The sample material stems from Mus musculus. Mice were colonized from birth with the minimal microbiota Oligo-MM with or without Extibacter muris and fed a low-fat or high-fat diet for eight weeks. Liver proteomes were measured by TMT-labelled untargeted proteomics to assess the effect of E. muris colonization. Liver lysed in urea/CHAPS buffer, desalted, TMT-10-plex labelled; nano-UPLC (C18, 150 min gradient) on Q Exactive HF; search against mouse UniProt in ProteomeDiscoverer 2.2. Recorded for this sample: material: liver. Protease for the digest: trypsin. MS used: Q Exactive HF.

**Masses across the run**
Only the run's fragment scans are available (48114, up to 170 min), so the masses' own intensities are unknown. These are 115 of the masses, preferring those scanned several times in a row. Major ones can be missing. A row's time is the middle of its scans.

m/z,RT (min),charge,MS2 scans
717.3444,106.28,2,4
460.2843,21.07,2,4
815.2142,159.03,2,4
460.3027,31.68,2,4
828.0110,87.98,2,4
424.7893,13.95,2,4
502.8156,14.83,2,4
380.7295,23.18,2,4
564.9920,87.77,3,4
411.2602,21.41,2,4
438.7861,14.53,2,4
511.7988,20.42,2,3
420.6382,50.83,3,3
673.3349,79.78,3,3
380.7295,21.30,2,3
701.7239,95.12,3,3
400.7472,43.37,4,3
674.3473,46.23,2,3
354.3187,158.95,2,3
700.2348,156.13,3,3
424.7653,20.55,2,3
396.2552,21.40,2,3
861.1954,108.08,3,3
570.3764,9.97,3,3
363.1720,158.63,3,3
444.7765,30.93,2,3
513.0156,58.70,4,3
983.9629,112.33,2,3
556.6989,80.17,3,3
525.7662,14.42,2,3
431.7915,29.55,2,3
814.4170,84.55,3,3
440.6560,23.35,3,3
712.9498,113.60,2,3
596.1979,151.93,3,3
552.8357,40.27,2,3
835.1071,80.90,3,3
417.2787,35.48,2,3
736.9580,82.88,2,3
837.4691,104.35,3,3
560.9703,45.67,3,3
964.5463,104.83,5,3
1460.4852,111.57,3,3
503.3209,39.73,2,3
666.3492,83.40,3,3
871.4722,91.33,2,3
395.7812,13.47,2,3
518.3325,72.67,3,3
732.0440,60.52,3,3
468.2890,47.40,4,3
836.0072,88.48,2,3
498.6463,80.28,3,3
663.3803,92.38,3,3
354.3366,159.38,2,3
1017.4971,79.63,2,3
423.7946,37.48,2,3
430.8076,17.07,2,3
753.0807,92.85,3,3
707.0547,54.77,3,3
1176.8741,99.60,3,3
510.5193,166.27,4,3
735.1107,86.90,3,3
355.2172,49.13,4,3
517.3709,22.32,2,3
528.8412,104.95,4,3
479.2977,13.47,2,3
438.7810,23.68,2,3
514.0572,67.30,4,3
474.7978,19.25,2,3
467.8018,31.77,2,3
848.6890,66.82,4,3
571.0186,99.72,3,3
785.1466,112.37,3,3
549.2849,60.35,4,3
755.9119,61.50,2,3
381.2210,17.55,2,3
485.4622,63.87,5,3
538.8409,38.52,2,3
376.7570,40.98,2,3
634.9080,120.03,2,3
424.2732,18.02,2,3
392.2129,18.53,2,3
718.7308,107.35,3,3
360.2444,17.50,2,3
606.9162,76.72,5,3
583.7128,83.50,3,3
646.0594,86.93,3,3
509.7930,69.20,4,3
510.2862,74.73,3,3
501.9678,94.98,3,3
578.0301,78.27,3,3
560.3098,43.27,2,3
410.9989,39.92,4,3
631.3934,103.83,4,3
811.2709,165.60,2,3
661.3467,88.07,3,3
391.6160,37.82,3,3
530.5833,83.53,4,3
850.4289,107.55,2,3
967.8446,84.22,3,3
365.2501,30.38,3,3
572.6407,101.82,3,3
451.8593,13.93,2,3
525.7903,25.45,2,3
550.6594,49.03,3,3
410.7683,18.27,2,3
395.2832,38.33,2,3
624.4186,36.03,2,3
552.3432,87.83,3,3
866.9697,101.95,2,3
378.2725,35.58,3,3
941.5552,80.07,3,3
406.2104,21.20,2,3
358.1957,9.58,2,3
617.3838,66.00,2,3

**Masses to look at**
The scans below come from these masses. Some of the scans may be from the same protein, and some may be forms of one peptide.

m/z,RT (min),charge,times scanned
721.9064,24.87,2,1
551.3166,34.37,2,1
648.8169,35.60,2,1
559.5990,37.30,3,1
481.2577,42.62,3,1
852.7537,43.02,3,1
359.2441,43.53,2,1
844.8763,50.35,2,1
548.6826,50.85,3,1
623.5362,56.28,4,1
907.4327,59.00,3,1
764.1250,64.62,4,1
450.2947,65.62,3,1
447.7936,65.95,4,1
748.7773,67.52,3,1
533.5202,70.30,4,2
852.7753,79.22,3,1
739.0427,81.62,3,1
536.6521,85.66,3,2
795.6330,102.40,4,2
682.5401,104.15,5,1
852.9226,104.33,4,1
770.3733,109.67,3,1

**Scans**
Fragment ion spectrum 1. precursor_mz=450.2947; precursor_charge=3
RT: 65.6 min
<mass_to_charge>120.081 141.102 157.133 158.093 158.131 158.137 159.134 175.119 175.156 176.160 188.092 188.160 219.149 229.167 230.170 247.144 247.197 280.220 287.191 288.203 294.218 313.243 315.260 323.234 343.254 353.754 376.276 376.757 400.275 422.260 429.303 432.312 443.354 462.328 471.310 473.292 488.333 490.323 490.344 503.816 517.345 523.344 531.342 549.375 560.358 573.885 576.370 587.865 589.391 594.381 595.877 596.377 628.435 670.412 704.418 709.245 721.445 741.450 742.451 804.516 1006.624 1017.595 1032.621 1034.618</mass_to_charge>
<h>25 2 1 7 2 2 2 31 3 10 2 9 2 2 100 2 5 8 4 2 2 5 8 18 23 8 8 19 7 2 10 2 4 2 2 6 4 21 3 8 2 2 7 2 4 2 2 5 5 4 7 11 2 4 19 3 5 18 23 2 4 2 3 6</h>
Ion assignments: y_1 (175.119), y_2 (288.203), y_3^2 (323.234), y_5^3 (287.191), y_6 (1006.624), y_6^2 (503.816), b_1 (343.254), b_2 (490.323), b_3 (589.391), b_4 (704.418), b_5^2 (531.342), y_1-NH3 (158.093), y_3-NH3 (628.435), a_1 (315.260), a_2 (462.328), imm F (120.081), tag ion (230.170)
Shortlist:
#1 (+229.16)-LFVDK(+229.16)IR	99%
Protein: ATP synthase peripheral stalk subunit F6, mitochondrial (Atp5pf, P97450)

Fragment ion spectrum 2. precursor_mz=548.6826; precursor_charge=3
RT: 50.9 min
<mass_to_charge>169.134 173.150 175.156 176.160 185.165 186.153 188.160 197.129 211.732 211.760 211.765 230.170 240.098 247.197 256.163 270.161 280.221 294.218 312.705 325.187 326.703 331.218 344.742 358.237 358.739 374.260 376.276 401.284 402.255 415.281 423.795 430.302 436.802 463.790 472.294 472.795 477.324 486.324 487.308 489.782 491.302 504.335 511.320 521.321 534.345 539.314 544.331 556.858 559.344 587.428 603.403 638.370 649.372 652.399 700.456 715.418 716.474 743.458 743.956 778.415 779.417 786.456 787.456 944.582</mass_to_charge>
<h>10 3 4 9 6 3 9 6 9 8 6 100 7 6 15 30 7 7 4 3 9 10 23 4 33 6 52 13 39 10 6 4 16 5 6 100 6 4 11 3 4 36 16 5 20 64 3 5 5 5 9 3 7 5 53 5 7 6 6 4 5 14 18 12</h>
Ion assignments: y_1 (376.276), y_2 (504.335), y_3 (603.403), y_4 (700.456), b_1 (587.428), b_1^2 (294.218), b_2 (716.474), b_2^2 (358.739), b_3^2 (415.281), b_4 (944.582), b_4^2 (472.795), b_5^2 (521.321), y_2-H2O (486.324), y_2-NH3 (487.308), b_4-H2O^2 (463.790), int PVQ (325.187), tag ion (230.170)
Shortlist:
#1 (+229.16)-K(+229.16)ELDPVQK(+229.16)	99%
Protein: ATP synthase peripheral stalk subunit F6, mitochondrial (Atp5pf, P97450)

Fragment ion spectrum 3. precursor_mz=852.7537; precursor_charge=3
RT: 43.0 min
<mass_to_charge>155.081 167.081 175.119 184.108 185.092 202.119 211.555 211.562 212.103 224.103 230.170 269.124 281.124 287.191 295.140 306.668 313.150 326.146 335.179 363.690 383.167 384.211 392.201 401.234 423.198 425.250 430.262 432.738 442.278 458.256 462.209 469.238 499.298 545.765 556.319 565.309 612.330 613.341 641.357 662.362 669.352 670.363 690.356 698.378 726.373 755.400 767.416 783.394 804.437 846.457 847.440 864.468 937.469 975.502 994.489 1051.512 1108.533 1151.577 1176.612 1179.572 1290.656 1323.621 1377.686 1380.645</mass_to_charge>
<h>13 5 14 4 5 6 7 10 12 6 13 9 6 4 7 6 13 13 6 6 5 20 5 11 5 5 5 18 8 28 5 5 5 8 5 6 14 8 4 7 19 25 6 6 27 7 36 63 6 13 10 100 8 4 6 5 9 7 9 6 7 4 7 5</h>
Ion assignments: y_1 (175.119), y_4 (442.278), y_5 (499.298), y_6 (556.319), y_7 (613.341), y_8 (670.363), y_9 (767.416), y_9^2 (384.211), y_10 (864.468), y_10^2 (432.738), y_13 (1176.612), y_15 (1290.656), y_16 (1377.686), b_1 (287.191), b_3 (401.234), b_4 (458.256), b_6 (612.330), b_7 (669.352), b_8 (726.373), b_9 (783.394), b_11 (937.469), b_12 (994.489), b_13 (1051.512), b_14 (1108.533), b_15 (1179.572), b_17 (1323.621), b_18 (1380.645), y_4-NH3 (425.250), y_10-NH3 (847.440), y_11-NH3 (975.502), a_4 (430.262), a_7 (641.357), a_8 (698.378), a_9 (755.400), a_15 (1151.577), int GP (155.081), int PS-H2O (167.081), int PS (185.092), int GGP (212.103), int GGGP (269.124), int PSQ-H2O (295.140), int PSQ (313.150), int PGGGG (326.146), int PGGGGP (423.198), tag ion (230.170)
Shortlist:
#1 (+229.16)-GGGGPGGGGPGGGGASGGPSQPPGGGGPGIR	99%
Protein: Far upstream element-binding protein 2 (Khsrp, Q3U0V1)

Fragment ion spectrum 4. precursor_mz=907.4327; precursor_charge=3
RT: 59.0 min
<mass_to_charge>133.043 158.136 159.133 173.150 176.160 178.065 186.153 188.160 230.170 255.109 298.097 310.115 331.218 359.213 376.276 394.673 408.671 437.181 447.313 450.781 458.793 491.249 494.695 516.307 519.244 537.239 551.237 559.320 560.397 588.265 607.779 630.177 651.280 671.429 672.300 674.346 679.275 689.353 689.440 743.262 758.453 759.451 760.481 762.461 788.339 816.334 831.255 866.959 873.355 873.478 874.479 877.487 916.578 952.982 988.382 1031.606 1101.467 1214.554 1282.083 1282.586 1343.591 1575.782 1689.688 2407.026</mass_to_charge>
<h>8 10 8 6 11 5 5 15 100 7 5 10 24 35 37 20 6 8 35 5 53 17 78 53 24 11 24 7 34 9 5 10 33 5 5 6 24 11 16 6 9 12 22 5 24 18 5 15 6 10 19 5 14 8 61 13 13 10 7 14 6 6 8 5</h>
Ion assignments: y_1 (376.276), y_2 (447.313), y_3 (560.397), y_4 (689.440), y_5 (760.481), y_6 (916.578), y_6^2 (458.793), y_7 (1031.606), y_7^2 (516.307), y_10^2 (689.353), y_13^2 (866.959), y_15^2 (952.982), b_1 (359.213), b_2 (519.244), b_3 (679.275), b_4 (816.334), b_4^2 (408.671), b_5 (873.355), b_5^2 (437.181), b_6 (988.382), b_6^2 (494.695), b_7 (1101.467), b_7^2 (551.237), b_8 (1214.554), b_8^2 (607.779), b_9 (1343.591), b_9^2 (672.300), b_12 (1689.688), y_4-H2O (671.429), a_1 (331.218), a_2 (491.249), a_3 (651.280), a_4 (788.339), int C(+57.02)H (298.097), int HGD (310.115), imm C(cam) (133.043), tag ion (230.170)
Shortlist:
#1 (+229.16)-EC(+57.02)C(+57.02)HGDLLEC(+57.02)ADDRAELAK(+229.16)	99%
Protein: Albumin (Alb, P07724)

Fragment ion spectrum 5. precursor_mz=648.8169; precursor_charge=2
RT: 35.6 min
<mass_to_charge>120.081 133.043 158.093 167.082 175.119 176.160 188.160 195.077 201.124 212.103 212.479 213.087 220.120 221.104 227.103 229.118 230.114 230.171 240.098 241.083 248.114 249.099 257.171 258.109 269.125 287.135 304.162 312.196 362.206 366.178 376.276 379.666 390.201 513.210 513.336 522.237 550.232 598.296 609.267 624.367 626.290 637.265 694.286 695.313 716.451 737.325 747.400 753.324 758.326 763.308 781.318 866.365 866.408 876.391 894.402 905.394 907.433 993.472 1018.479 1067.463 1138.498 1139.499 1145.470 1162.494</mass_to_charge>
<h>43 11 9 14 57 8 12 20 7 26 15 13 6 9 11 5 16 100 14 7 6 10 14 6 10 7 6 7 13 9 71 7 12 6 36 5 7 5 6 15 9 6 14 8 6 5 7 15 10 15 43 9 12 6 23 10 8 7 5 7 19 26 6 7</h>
Ion assignments: y_1 (175.119), y_2 (304.162), y_7 (747.400), y_8 (907.433), b_1 (390.201), b_2 (550.232), b_3 (637.265), b_4 (694.286), b_5 (781.318), b_6 (894.402), b_7 (993.472), y_1-NH3 (158.093), y_2-NH3 (287.135), b_5-H2O (763.308), b_6-H2O (876.391), a_1 (362.206), a_2 (522.237), a_3 (609.267), a_5 (753.324), a_6 (866.408), imm C(cam) (133.043), tag ion (230.171)
Shortlist:
#1 (+229.16)-C(+57.02)C(+57.02)SGSLVER	99%
Protein: Albumin (Alb, P07724)

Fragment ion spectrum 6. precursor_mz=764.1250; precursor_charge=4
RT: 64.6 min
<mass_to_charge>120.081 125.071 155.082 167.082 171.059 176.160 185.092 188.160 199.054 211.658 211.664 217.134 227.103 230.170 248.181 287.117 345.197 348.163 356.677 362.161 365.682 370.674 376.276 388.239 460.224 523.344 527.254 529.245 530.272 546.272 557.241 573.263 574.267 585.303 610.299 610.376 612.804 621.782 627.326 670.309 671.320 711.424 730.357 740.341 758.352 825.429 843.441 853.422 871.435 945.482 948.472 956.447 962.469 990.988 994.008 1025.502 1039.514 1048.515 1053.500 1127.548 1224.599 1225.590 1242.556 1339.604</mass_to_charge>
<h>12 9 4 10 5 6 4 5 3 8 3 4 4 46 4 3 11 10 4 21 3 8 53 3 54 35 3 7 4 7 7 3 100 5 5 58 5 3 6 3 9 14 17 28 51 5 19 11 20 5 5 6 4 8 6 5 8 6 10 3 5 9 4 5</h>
Ion assignments: y_1 (376.276), y_2 (523.344), y_3 (610.376), y_4 (711.424), b_1 (345.197), b_2 (460.224), b_3 (574.267), b_4 (671.320), b_5 (758.352), b_6 (871.435), b_15^2 (962.469), b_21^2 (1339.604), y_8-NH3^2 (621.782), b_3-NH3 (557.241), b_5-H2O (740.341), b_6-H2O (853.422), b_8-NH3 (1048.515), a_3 (546.272), a_5 (730.357), a_6 (843.441), int PS-H2O (167.082), int PS (185.092), int PE (227.103), int PFER (530.272), int PPFER (627.326), imm F (120.081), tag ion (230.170)
Shortlist:
#1 (+229.16)-DDNPSLPPFERPEAEAM(+57.02)C(+57.02)TSFK(+229.16)	70%
Protein: Albumin (Alb, P07724), if the peptide is right

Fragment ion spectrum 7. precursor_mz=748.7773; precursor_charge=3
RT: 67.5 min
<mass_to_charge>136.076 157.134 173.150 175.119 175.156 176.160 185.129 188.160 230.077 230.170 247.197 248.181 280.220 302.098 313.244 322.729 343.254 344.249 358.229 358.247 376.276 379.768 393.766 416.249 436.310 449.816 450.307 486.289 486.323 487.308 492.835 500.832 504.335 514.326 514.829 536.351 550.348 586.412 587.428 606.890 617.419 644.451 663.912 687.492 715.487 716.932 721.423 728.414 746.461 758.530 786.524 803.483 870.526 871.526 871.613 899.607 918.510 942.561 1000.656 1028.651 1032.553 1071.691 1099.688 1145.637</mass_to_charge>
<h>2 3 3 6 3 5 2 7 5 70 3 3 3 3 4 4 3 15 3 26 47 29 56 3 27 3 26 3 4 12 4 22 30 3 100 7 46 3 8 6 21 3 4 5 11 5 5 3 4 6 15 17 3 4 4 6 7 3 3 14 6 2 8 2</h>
Ion assignments: y_1 (376.276), y_2 (504.335), y_3 (617.419), y_4 (746.461), y_5 (803.483), y_6 (918.510), y_7 (1032.553), y_8 (1145.637), b_1 (587.428), b_2 (644.451), b_2^2 (322.729), b_3 (715.487), b_3^2 (358.247), b_4 (786.524), b_4^2 (393.766), b_5 (899.607), b_5^2 (450.307), b_6 (1028.651), b_6^2 (514.829), b_7 (1099.688), b_7^2 (550.348), b_8^2 (606.890), b_9^2 (663.912), b_10^2 (721.423), y_2-H2O (486.323), y_2-NH3 (487.308), a_3 (687.492), a_4 (758.530), a_5 (871.613), a_6 (1000.656), a_7 (1071.691), int AI-CO (157.134), int AI (185.129), int ND (230.077), int DGE (302.098), tag ion (230.170)
Shortlist:
#1 (+229.16)-K(+229.16)GAAIEALNDGELQK(+229.16)	99%
Protein: Hsc70-interacting protein (St13, Q99L47)

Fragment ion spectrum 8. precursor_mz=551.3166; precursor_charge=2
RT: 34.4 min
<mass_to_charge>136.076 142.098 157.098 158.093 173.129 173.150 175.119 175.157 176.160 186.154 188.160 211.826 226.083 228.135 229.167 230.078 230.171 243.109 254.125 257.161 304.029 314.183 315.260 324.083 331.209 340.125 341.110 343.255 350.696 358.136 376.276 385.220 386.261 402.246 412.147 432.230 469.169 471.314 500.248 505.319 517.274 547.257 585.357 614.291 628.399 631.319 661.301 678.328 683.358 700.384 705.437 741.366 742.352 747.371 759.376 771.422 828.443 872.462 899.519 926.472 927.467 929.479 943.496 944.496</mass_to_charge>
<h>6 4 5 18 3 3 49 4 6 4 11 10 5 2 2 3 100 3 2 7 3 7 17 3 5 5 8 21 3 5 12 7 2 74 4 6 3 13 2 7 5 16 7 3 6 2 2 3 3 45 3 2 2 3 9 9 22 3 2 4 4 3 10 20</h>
Ion assignments: y_1 (175.119), y_3 (331.209), y_4 (402.246), y_5 (517.274), y_6 (631.319), y_7 (759.376), b_1 (343.255), b_2 (471.314), b_3 (585.357), b_4 (700.384), b_5 (771.422), b_6 (828.443), y_1-NH3 (158.093), y_2-NH3 (257.161), y_3-NH3 (314.183), y_4-NH3 (385.220), y_5-NH3 (500.248), y_6-NH3 (614.291), y_7-H2O (741.366), y_7-NH3 (742.352), b_4-NH3 (683.358), a_1 (315.260), int GV (157.098), int AGV (228.135), int ND (230.078), int QN (243.109), int QND (358.136), tag ion (230.171)
Shortlist:
#1 (+229.16)-IQNDAGVR	99%
Protein: Far upstream element-binding protein 2 (Khsrp, Q3U0V1) (or a close relative)

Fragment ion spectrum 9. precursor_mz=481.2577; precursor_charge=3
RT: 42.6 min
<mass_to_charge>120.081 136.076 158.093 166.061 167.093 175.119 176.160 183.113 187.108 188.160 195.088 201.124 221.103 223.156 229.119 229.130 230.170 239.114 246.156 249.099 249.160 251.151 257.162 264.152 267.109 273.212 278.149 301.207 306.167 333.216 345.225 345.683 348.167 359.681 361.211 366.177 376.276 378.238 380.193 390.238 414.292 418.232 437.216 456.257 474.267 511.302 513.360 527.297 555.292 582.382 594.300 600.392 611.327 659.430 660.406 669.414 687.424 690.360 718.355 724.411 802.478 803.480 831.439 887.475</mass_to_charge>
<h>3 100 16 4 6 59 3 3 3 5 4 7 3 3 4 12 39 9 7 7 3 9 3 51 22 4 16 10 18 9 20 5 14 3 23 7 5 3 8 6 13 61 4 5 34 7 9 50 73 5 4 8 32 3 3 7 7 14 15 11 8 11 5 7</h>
Ion assignments: y_1 (175.119), y_2 (246.156), y_3 (345.225), y_4 (474.267), y_5 (611.327), y_5^2 (306.167), y_6 (724.411), y_7 (887.475), b_1 (361.211), b_2 (418.232), b_3 (555.292), b_3^2 (278.149), b_4 (718.355), b_4^2 (359.681), b_5 (831.439), y_1-NH3 (158.093), y_2-NH3 (229.130), y_4-H2O (456.257), y_5-NH3 (594.300), a_1 (333.216), a_2 (390.238), a_3 (527.297), a_4 (690.360), int GH-CO (167.093), int GH (195.088), int EV-CO (201.124), int LH-CO (223.156), int EV (229.119), int HE-CO (239.114), int HE-H2O (249.099), int LH (251.151), int HE (267.109), int HEV-H2O (348.167), int HEV (366.177), int LHE (380.193), int HEVA (437.216), imm Y (136.076), tag ion (230.170)
Shortlist:
#1 (+229.16)-MGHYLHEVAR	99%
Protein: Albumin (Alb, P07724)

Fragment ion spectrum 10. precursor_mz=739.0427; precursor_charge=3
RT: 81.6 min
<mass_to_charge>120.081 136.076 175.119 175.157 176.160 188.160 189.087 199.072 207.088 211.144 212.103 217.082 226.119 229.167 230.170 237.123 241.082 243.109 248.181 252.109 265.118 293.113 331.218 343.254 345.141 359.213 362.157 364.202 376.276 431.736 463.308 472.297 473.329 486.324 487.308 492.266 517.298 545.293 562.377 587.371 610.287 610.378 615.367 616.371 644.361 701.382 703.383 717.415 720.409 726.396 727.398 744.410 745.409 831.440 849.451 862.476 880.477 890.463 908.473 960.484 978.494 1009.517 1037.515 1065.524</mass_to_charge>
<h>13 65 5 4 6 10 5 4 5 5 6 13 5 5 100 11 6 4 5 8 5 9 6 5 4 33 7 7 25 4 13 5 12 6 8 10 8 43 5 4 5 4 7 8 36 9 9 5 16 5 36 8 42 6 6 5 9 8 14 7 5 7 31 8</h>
Ion assignments: y_4 (720.409), y_5 (849.451), y_6 (978.494), y_7 (1065.524), b_1 (359.213), b_2 (545.293), b_3 (644.361), b_4 (745.409), b_5 (908.473), b_6 (1037.515), y_2-H2O (217.082), y_3-H2O (345.141), y_4-NH3 (703.383), y_5-H2O (831.440), y_6-H2O (960.484), b_4-H2O (727.398), b_5-H2O (890.463), a_1 (331.218), a_2 (517.298), a_3 (616.371), a_4 (717.415), a_5 (880.477), a_6 (1009.517), int TY-CO (237.123), int TY (265.118), int YE (293.113), int K(+229.16)Q (486.324), int EK(+229.16) (487.308), int EK(+229.16)Q (615.367), int EEK(+229.16)Q (744.410), imm Y (136.076), tag ion (230.170)
Shortlist:
#1 (+229.16)-EWVTYEISEEK(+229.16)QES	99%
Protein: Thiosulfate sulfurtransferase/rhodanese-like domain-containing protein 3 (Tstd3, Q9D0B5)

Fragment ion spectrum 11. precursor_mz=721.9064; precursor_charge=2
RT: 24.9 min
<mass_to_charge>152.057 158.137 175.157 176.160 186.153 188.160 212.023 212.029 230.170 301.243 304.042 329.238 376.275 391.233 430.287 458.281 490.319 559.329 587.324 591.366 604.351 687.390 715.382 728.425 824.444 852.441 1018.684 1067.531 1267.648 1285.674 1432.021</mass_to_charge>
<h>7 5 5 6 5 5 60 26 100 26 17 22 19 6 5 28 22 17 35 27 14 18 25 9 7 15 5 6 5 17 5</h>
Ion assignments: y_1 (376.275), y_2 (490.319), y_3 (591.366), y_4 (728.425), b_1 (329.238), b_2 (458.281), b_3 (587.324), b_4 (715.382), b_5 (852.441), b_7 (1067.531), a_1 (301.243), a_2 (430.287), a_3 (559.329), a_4 (687.390), a_5 (824.444), tag ion (230.170)
Shortlist:
#1 (+229.16)-VEEQHTNK(+229.16)	99%
Protein: Acyl-coenzyme A thioesterase 13 (Acot13, Q9CQR4)

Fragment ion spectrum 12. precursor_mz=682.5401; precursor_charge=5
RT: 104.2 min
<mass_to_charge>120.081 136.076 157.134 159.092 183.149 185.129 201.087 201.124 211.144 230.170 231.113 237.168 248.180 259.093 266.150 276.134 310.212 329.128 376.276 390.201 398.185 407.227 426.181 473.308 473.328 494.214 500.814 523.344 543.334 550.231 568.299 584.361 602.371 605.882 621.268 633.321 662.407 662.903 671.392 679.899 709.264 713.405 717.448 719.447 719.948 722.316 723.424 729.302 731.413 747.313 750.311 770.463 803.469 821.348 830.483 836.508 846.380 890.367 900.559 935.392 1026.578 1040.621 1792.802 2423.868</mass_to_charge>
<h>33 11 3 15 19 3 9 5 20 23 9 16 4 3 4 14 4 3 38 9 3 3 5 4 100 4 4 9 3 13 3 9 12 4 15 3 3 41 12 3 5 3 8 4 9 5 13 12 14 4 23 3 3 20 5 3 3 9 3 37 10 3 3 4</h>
Ion assignments: y_1 (376.276), y_2 (473.328), y_2^2 (237.168), y_3 (602.371), y_4 (731.413), y_5 (830.483), y_7 (1040.621), b_1 (390.201), b_2 (550.231), b_3 (621.268), b_4 (750.311), b_5 (821.348), b_6 (935.392), y_3-H2O (584.361), y_4-H2O (713.405), y_5-NH3^2 (407.227), a_4 (722.316), int LA-CO (157.134), int PL-CO (183.149), int LA (185.129), int AE (201.087), int TV (201.124), int PL (211.144), int EE (259.093), int PPA (266.150), int FQ (276.134), int PLV (310.212), int PAC(+57.02) (329.128), int PPAC(+57.02) (426.181), int PLVEE (568.299), imm F (120.081), imm Y (136.076), tag ion (230.170)
Shortlist:
#1 (+229.16)-C(+57.02)C(+57.02)AEANPPAC(+57.02)YGTVLAEFQPLVEEPK(+229.16)	90%
Protein: Albumin (Alb, P07724)

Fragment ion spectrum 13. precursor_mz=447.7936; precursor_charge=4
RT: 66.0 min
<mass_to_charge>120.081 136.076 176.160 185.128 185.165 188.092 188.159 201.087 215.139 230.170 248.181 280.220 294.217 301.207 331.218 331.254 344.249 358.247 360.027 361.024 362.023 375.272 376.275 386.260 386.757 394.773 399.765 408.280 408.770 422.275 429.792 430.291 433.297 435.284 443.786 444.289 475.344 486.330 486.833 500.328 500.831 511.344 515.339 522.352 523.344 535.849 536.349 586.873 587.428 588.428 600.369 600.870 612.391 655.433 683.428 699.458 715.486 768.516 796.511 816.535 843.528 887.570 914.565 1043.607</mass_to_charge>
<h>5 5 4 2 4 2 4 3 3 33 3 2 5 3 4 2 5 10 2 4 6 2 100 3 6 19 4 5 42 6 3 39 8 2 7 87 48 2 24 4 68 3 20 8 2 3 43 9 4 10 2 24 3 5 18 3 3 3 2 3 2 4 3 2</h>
Ion assignments: y_1 (376.275), y_2 (475.344), y_3 (588.428), b_1 (587.428), b_1^2 (294.217), b_2 (715.486), b_2^2 (358.247), b_3 (816.535), b_3^2 (408.770), b_4 (887.570), b_4^2 (444.289), b_5^2 (500.831), b_6^2 (536.349), b_7^2 (600.870), y_4-H2O (699.458), b_3-H2O^2 (399.765), b_4-H2O^2 (435.284), int AL (185.128), int AE (201.087), tag ion (230.170)
Shortlist:
#1 (+229.16)-K(+229.16)QTALAELVK(+229.16)	99%
Protein: Albumin (Alb, P07724)

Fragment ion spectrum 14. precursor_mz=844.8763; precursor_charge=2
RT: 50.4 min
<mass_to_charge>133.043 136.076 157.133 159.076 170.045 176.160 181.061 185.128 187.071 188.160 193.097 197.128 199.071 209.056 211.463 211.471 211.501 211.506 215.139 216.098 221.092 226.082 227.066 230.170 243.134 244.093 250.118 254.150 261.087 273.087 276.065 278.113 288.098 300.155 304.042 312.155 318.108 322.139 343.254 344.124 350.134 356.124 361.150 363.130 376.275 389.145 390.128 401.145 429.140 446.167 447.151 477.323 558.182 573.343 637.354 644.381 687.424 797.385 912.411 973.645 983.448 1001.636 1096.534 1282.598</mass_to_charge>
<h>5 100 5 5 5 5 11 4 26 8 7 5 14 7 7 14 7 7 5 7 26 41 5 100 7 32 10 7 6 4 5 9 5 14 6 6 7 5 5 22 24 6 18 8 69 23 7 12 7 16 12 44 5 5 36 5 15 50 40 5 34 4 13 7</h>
Ion assignments: y_1 (376.275), y_2 (477.323), y_3 (637.354), y_4 (797.385), y_5 (912.411), y_6 (983.448), y_7 (1096.534), y_9 (1282.598), b_2 (244.093), b_2-H2O (226.082), b_2-NH3 (227.066), b_3-H2O (389.145), b_3-NH3 (390.128), b_4-H2O (446.167), b_4-NH3 (447.151), a_2 (216.098), int LA-CO (157.133), int GE-CO (159.076), int LA (185.128), int GE (187.071), int YG-CO (193.097), int EL-CO (215.139), int YG (221.092), int EL (243.134), int NY-CO (250.118), int DC(+57.02) (276.065), int NY (278.113), int GEL (300.155), int YGE (350.134), imm C(cam) (133.043), imm Y (136.076), tag ion (230.170)
Shortlist:
#1 ENYGELADC(+57.02)C(+57.02)TK(+229.16)	99%
Protein: Albumin (Alb, P07724)

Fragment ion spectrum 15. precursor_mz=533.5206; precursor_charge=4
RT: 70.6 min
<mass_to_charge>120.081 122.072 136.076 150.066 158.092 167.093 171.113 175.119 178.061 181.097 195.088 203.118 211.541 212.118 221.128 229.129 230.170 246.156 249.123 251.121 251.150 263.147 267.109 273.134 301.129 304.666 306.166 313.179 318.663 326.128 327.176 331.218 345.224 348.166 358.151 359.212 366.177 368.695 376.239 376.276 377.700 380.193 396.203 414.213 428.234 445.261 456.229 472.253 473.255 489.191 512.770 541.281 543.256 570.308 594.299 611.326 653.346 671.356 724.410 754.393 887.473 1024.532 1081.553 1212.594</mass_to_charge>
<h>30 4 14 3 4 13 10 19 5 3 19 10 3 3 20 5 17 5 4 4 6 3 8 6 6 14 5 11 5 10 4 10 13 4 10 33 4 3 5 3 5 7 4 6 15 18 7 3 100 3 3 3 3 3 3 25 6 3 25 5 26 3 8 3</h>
Relative to scan 9, the neutral mass is about 689.30 Da heavier. The peaks in common include scan 9's y_1, y_2, y_3, y_5, y_5^2, y_6 and y_7.
Ion assignments: y_1 (175.119), y_2 (246.156), y_3 (345.224), y_5 (611.326), y_5^2 (306.166), y_6 (724.410), y_7 (887.473), y_8 (1024.532), y_8^2 (512.770), y_9 (1081.553), y_9^2 (541.281), y_10 (1212.594), b_1 (359.212), b_2 (473.255), b_3 (570.308), b_4 (671.356), y_1-NH3 (158.092), y_2-NH3 (229.129), y_5-NH3 (594.299), b_2-NH3 (456.229), b_4-H2O (653.346), b_5-H2O (754.393), a_1 (331.218), a_2 (445.261), int GH-CO (167.093), int VA (171.113), int GH (195.088), int TF-CO (221.128), int TF (249.123), int LH (251.150), int HE (267.109), int HY-CO (273.134), int HY (301.129), int MGH (326.128), int HEV-H2O (348.166), int GHY (358.151), int HEV (366.177), int LHE (380.193), int HYL (414.213), int MGHY (489.191), int YLHE (543.256), imm F (120.081), imm Y (136.076), tag ion (230.170)
Shortlist:
#1 (+229.16)-ENPTTFMGHYLHEVAR	99%
Protein: Albumin (Alb, P07724)

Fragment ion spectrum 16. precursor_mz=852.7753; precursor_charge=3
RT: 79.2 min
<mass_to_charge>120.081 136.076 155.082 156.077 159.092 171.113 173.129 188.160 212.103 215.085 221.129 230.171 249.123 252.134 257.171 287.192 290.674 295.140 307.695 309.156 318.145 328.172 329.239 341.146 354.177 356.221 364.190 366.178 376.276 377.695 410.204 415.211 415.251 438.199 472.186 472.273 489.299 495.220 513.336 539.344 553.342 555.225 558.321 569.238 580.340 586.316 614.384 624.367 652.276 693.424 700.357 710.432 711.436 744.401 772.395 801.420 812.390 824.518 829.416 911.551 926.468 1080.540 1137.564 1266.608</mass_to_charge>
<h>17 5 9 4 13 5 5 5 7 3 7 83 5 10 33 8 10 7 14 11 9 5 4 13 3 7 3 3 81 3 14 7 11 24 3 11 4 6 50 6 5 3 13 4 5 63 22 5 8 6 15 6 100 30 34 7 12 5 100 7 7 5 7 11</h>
Ion assignments: y_1 (376.276), y_2 (513.336), y_2^2 (257.171), y_3 (614.384), y_3^2 (307.695), y_4 (711.436), y_4^2 (356.221), y_5 (824.518), y_6 (911.551), y_8^2 (580.340), b_1 (287.192), b_2 (415.251), b_3 (472.273), b_4 (586.316), b_5 (772.395), b_6 (829.416), b_7 (926.468), b_9 (1080.540), b_10 (1137.564), b_11 (1266.608), y_4-H2O (693.424), b_6-NH3 (812.390), a_4 (558.321), a_5 (744.401), a_6 (801.420), int GP (155.082), int PGG (212.103), int TF-CO (221.129), int TF (249.123), int GPP (252.134), int GPPG (309.156), int PGGE (341.146), int PPGGE (438.199), int PGGEM (472.186), int PPGGEM (569.238), imm F (120.081), imm W (159.092), tag ion (230.171)
Shortlist:
#1 (+229.16)-GQGNWGPPGGEMTFSIPTHK(+229.16)	99%
Protein: Far upstream element-binding protein 2 (Khsrp, Q3U0V1)

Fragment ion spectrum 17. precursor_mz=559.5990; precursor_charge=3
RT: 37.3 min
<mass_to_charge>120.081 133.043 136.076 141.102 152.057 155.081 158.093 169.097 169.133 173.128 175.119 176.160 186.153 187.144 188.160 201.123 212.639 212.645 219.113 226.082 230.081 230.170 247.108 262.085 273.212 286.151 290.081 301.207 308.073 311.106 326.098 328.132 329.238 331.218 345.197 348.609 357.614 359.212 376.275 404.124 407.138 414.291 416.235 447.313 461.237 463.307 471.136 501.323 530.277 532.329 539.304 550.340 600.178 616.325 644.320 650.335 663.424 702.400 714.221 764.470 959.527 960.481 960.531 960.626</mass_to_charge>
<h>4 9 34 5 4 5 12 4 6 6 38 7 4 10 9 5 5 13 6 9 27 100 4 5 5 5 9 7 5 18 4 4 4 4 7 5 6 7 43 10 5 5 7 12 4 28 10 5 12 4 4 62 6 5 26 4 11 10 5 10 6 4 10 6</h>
Ion assignments: y_1 (376.275), y_2 (463.307), y_3 (550.340), y_4 (663.424), y_5 (764.470), y_8^2 (539.304), b_2 (311.106), b_3 (471.136), b_4 (600.178), b_5 (714.221), y_3-H2O (532.329), b_2-CH4SO (247.108), b_3-CH4SO (407.138), int C(+57.02)EN (404.124), imm C(cam) (133.043), imm Y (136.076), tag ion (230.170)
Shortlist:
#1 YM(+15.99)C(+57.02)ENQATISSK(+229.16)	99%
Protein: Albumin (Alb, P07724)

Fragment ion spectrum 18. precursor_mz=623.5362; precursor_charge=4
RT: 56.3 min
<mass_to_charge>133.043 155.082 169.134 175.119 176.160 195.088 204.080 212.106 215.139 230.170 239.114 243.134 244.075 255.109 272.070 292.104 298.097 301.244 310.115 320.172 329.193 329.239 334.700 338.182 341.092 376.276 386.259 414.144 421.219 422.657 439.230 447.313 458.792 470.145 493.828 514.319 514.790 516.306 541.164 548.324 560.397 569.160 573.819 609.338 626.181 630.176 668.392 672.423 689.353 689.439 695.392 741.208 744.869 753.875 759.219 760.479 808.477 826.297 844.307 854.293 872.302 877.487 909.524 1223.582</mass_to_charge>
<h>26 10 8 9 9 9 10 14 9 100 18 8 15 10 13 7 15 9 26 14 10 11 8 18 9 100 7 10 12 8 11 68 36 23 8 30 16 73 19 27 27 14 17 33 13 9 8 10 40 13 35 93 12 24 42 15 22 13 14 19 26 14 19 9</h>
Relative to scan 4, this peptide measures about 229.16 Da lighter. The peaks in common include that scan's y_1, y_2, y_3, y_4, y_5, y_6^2, y_7^2 and y_10^2. Moved by the same mass: that scan's b_6 to 759.219, b_7 to 872.302.
Ion assignments: y_1 (376.276), y_2 (447.313), y_3 (560.397), y_4 (689.439), y_5 (760.479), y_6^2 (458.792), y_7^2 (516.306), y_8^2 (573.819), y_9^2 (609.338), y_10^2 (689.353), y_11^2 (753.875), b_6 (759.219), b_7 (872.302), y_11-H2O^2 (744.869), b_2-H2O (272.070), b_4-H2O (569.160), b_5-H2O (626.181), b_6-H2O (741.208), b_7-H2O (854.293), a_7 (844.307), int HG (195.088), int LE-CO (215.139), int LE (243.134), int C(+57.02)H (298.097), int HGD (310.115), int C(+57.02)HGD (470.145), imm C(cam) (133.043), tag ion (230.170)
Shortlist:
#1 EC(+57.02)C(+57.02)HGDLLEC(+57.02)ADDRAELAK(+229.16)	99%
Protein: Albumin (Alb, P07724)

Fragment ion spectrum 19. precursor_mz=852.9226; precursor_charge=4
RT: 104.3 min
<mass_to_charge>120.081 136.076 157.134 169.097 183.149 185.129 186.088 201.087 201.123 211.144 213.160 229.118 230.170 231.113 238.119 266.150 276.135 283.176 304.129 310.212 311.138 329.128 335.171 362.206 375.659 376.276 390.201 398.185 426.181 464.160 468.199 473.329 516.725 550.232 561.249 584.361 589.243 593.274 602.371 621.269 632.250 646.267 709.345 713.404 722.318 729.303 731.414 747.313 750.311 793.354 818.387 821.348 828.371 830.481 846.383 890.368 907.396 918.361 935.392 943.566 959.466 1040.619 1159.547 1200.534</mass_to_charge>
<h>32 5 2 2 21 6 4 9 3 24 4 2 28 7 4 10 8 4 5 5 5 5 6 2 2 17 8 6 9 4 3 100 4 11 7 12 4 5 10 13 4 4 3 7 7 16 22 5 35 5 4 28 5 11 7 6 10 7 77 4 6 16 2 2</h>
Same neutral mass as scan 12, in a different charge state and at about the same time. The peaks in common include scan 12's b_5, b_6, y_1, y_2, y_3, y_4, y_5 and y_7.
Ion assignments: y_1 (376.276), y_2 (473.329), y_3 (602.371), y_4 (731.414), y_5 (830.481), y_6 (943.566), y_7 (1040.619), b_1 (390.201), b_2 (550.232), b_3 (621.269), b_4 (750.311), b_5 (821.348), b_6 (935.392), b_9 (1200.534), y_3-H2O (584.361), y_4-H2O (713.404), b_6-NH3 (918.361), a_1 (362.206), a_3 (593.274), a_4 (722.318), a_5 (793.354), a_6 (907.396), int LA-CO (157.134), int PA (169.097), int PL-CO (183.149), int LA (185.129), int AN (186.088), int AE (201.087), int TV (201.123), int PL (211.144), int VL (213.160), int VE (229.118), int PPA (266.150), int FQ (276.135), int PLV (310.212), int PAC(+57.02) (329.128), int PPAC(+57.02) (426.181), int PPAC(+57.02)Y (589.243), int PPAC(+57.02)YG (646.267), imm F (120.081), imm Y (136.076), tag ion (230.170)
Shortlist:
#1 (+229.16)-C(+57.02)C(+57.02)AEANPPAC(+57.02)YGTVLAEFQPLVEEPK(+229.16)	99%
Protein: Albumin (Alb, P07724)

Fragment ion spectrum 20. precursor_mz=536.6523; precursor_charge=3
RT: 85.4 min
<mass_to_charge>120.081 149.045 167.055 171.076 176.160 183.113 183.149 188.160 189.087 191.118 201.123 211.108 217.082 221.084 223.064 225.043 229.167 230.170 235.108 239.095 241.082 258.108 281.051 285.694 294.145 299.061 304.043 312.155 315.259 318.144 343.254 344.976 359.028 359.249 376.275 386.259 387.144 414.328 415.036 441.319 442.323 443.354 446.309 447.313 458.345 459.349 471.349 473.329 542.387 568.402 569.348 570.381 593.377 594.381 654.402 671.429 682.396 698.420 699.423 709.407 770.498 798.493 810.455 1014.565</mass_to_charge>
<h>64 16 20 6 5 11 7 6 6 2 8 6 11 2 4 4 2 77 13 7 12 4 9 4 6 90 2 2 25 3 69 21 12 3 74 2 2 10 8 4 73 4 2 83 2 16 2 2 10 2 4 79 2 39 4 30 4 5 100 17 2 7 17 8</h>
Ion assignments: y_1 (376.275), y_2 (447.313), y_3 (594.381), y_4 (709.407), y_5 (810.455), b_1 (343.254), b_2 (442.323), b_3 (570.381), b_4 (699.423), b_5 (798.493), b_7 (1014.565), y_1-NH3 (359.249), b_4-NH3 (682.396), a_1 (315.259), a_2 (414.328), a_3 (542.387), a_4 (671.429), a_5 (770.498), int VT-H2O (183.113), int TD-CO (189.087), int VT (201.123), int TD (217.082), int QE (258.108), imm F (120.081), tag ion (230.170)
Shortlist:
#1 (+229.16)-LVQEVTDFAK(+229.16)	99%
Protein: Albumin (Alb, P07724)

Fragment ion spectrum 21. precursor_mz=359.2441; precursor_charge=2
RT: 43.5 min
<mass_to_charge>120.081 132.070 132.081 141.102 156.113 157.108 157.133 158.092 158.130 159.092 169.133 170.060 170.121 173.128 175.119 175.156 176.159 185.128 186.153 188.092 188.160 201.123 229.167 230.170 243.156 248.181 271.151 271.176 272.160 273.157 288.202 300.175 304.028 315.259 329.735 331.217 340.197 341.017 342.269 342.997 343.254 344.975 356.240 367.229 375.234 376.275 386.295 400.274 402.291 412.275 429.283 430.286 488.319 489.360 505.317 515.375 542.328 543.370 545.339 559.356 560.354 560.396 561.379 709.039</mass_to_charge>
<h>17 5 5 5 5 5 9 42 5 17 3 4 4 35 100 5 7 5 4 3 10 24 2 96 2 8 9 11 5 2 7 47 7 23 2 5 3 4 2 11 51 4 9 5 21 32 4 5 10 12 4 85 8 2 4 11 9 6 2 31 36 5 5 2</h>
Ion assignments: none made
Shortlist: no confident match

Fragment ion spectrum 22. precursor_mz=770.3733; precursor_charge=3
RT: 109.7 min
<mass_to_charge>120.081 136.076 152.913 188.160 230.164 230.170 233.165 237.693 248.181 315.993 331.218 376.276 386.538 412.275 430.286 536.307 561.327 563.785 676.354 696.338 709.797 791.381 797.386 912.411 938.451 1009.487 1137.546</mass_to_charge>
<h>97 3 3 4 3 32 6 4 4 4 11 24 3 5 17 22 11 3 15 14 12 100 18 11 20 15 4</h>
Ion assignments: y_1 (376.276), y_2 (536.307), y_3 (696.338), y_4 (797.386), y_5 (912.411), b_1 (331.218), b_2 (430.286), b_3 (561.327), b_4 (676.354), b_5 (791.381), b_6 (938.451), b_7 (1009.487), b_8 (1137.546), b_2-H2O (412.275), imm F (120.081), tag ion (230.170)
Shortlist:
#1 (+229.16)-TVMDDFAQFLDTC(+57.02)C(+57.02)K(+229.16)	99%
Protein: Albumin (Alb, P07724)

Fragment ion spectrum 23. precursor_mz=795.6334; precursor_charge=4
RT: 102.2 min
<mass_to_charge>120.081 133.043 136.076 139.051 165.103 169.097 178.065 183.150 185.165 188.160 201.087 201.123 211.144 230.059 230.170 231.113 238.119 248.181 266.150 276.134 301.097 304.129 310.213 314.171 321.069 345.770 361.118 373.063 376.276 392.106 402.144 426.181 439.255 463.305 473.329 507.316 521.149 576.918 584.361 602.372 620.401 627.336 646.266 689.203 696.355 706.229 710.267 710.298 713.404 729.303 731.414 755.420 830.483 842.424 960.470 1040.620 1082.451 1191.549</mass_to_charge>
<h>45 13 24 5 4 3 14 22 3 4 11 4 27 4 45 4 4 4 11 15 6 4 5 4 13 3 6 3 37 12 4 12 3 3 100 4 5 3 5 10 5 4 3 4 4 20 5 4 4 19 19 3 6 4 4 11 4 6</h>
Relative to scan 19, the neutral mass is about 229.16 Da lighter. The peaks in common include that scan's y_1, y_2, y_3, y_4, y_5 and y_7. Moved by the same mass: scan 19's b_2 to 321.069, b_3 to 392.106, b_4 to 521.149, b_6 to 706.229.
Ion assignments: y_1 (376.276), y_2 (473.329), y_3 (602.372), y_4 (731.414), y_5 (830.483), y_7 (1040.620), b_2 (321.069), b_3 (392.106), b_4 (521.149), b_6 (706.229), y_3-H2O (584.361), y_4-H2O (713.404), b_6-NH3 (689.203), a_1 (133.043), int PA (169.097), int PL-CO (183.150), int AE (201.087), int TV (201.123), int PL (211.144), int PPA (266.150), int FQ (276.134), int PLV (310.213), int LAE (314.171), int C(+57.02)AE (361.118), int PPAC(+57.02) (426.181), int PLVE (439.255), int PPAC(+57.02)YG (646.266), imm F (120.081), imm Y (136.076), tag ion (230.170)
Shortlist:
#1 C(+57.02)C(+57.02)AEANPPAC(+57.02)YGTVLAEFQPLVEEPK(+229.16)	90%
Protein: Albumin (Alb, P07724)

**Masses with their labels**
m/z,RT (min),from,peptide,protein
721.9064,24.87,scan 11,(+229.16)-VEEQHTNK(+229.16),Acot13
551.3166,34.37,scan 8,(+229.16)-IQNDAGVR,Khsrp (or a close relative)
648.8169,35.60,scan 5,(+229.16)-C(+57.02)C(+57.02)SGSLVER,Alb
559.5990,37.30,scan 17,YM(+15.99)C(+57.02)ENQATISSK(+229.16),Alb
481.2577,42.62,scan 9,(+229.16)-MGHYLHEVAR,Alb
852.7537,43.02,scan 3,(+229.16)-GGGGPGGGGPGGGGASGGPSQPPGGGGPGIR,Khsrp
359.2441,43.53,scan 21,unknown,-
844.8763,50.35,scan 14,ENYGELADC(+57.02)C(+57.02)TK(+229.16),Alb
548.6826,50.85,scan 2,(+229.16)-K(+229.16)ELDPVQK(+229.16),Atp5pf
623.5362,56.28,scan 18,EC(+57.02)C(+57.02)HGDLLEC(+57.02)ADDRAELAK(+229.16),Alb
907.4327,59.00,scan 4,(+229.16)-EC(+57.02)C(+57.02)HGDLLEC(+57.02)ADDRAELAK(+229.16),Alb
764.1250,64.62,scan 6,(+229.16)-DDNPSLPPFERPEAEAM(+57.02)C(+57.02)TSFK(+229.16) (uncertain),"Alb, if the peptide is right"
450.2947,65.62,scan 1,(+229.16)-LFVDK(+229.16)IR,Atp5pf
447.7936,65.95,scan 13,(+229.16)-K(+229.16)QTALAELVK(+229.16),Alb
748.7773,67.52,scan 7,(+229.16)-K(+229.16)GAAIEALNDGELQK(+229.16),St13
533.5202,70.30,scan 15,(+229.16)-ENPTTFMGHYLHEVAR,Alb
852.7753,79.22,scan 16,(+229.16)-GQGNWGPPGGEMTFSIPTHK(+229.16),Khsrp
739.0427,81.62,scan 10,(+229.16)-EWVTYEISEEK(+229.16)QES,Tstd3
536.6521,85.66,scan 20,(+229.16)-LVQEVTDFAK(+229.16),Alb
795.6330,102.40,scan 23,C(+57.02)C(+57.02)AEANPPAC(+57.02)YGTVLAEFQPLVEEPK(+229.16),Alb
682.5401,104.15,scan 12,(+229.16)-C(+57.02)C(+57.02)AEANPPAC(+57.02)YGTVLAEFQPLVEEPK(+229.16),Alb
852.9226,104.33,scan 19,(+229.16)-C(+57.02)C(+57.02)AEANPPAC(+57.02)YGTVLAEFQPLVEEPK(+229.16),Alb
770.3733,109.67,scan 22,(+229.16)-TVMDDFAQFLDTC(+57.02)C(+57.02)K(+229.16),Alb

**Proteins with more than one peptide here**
- Scans 1 and 2: 2 peptides of ATP synthase peripheral stalk subunit F6, mitochondrial (Atp5pf, P97450). These scans cover residues 34-48 of its 108 residues.
- Scans 3, 8 and 16: 3 peptides of Far upstream element-binding protein 2 (Khsrp, Q3U0V1). These scans cover residues 41-71, 349-356 and 417-436 of its 748 residues. 1 of the peptides could also come from a close relative.
- Scans 4, 5, 9, 12, 13, 14, 15, 17, 18, 19, 20, 22 and 23: 10 peptides of Albumin (Alb, P07724). These scans cover residues 66-75, 106-117, 153-168, 268-298, 384-409, 500-508, 549-558 and 570-584 of its 608 residues. Scan 6 may belong here too.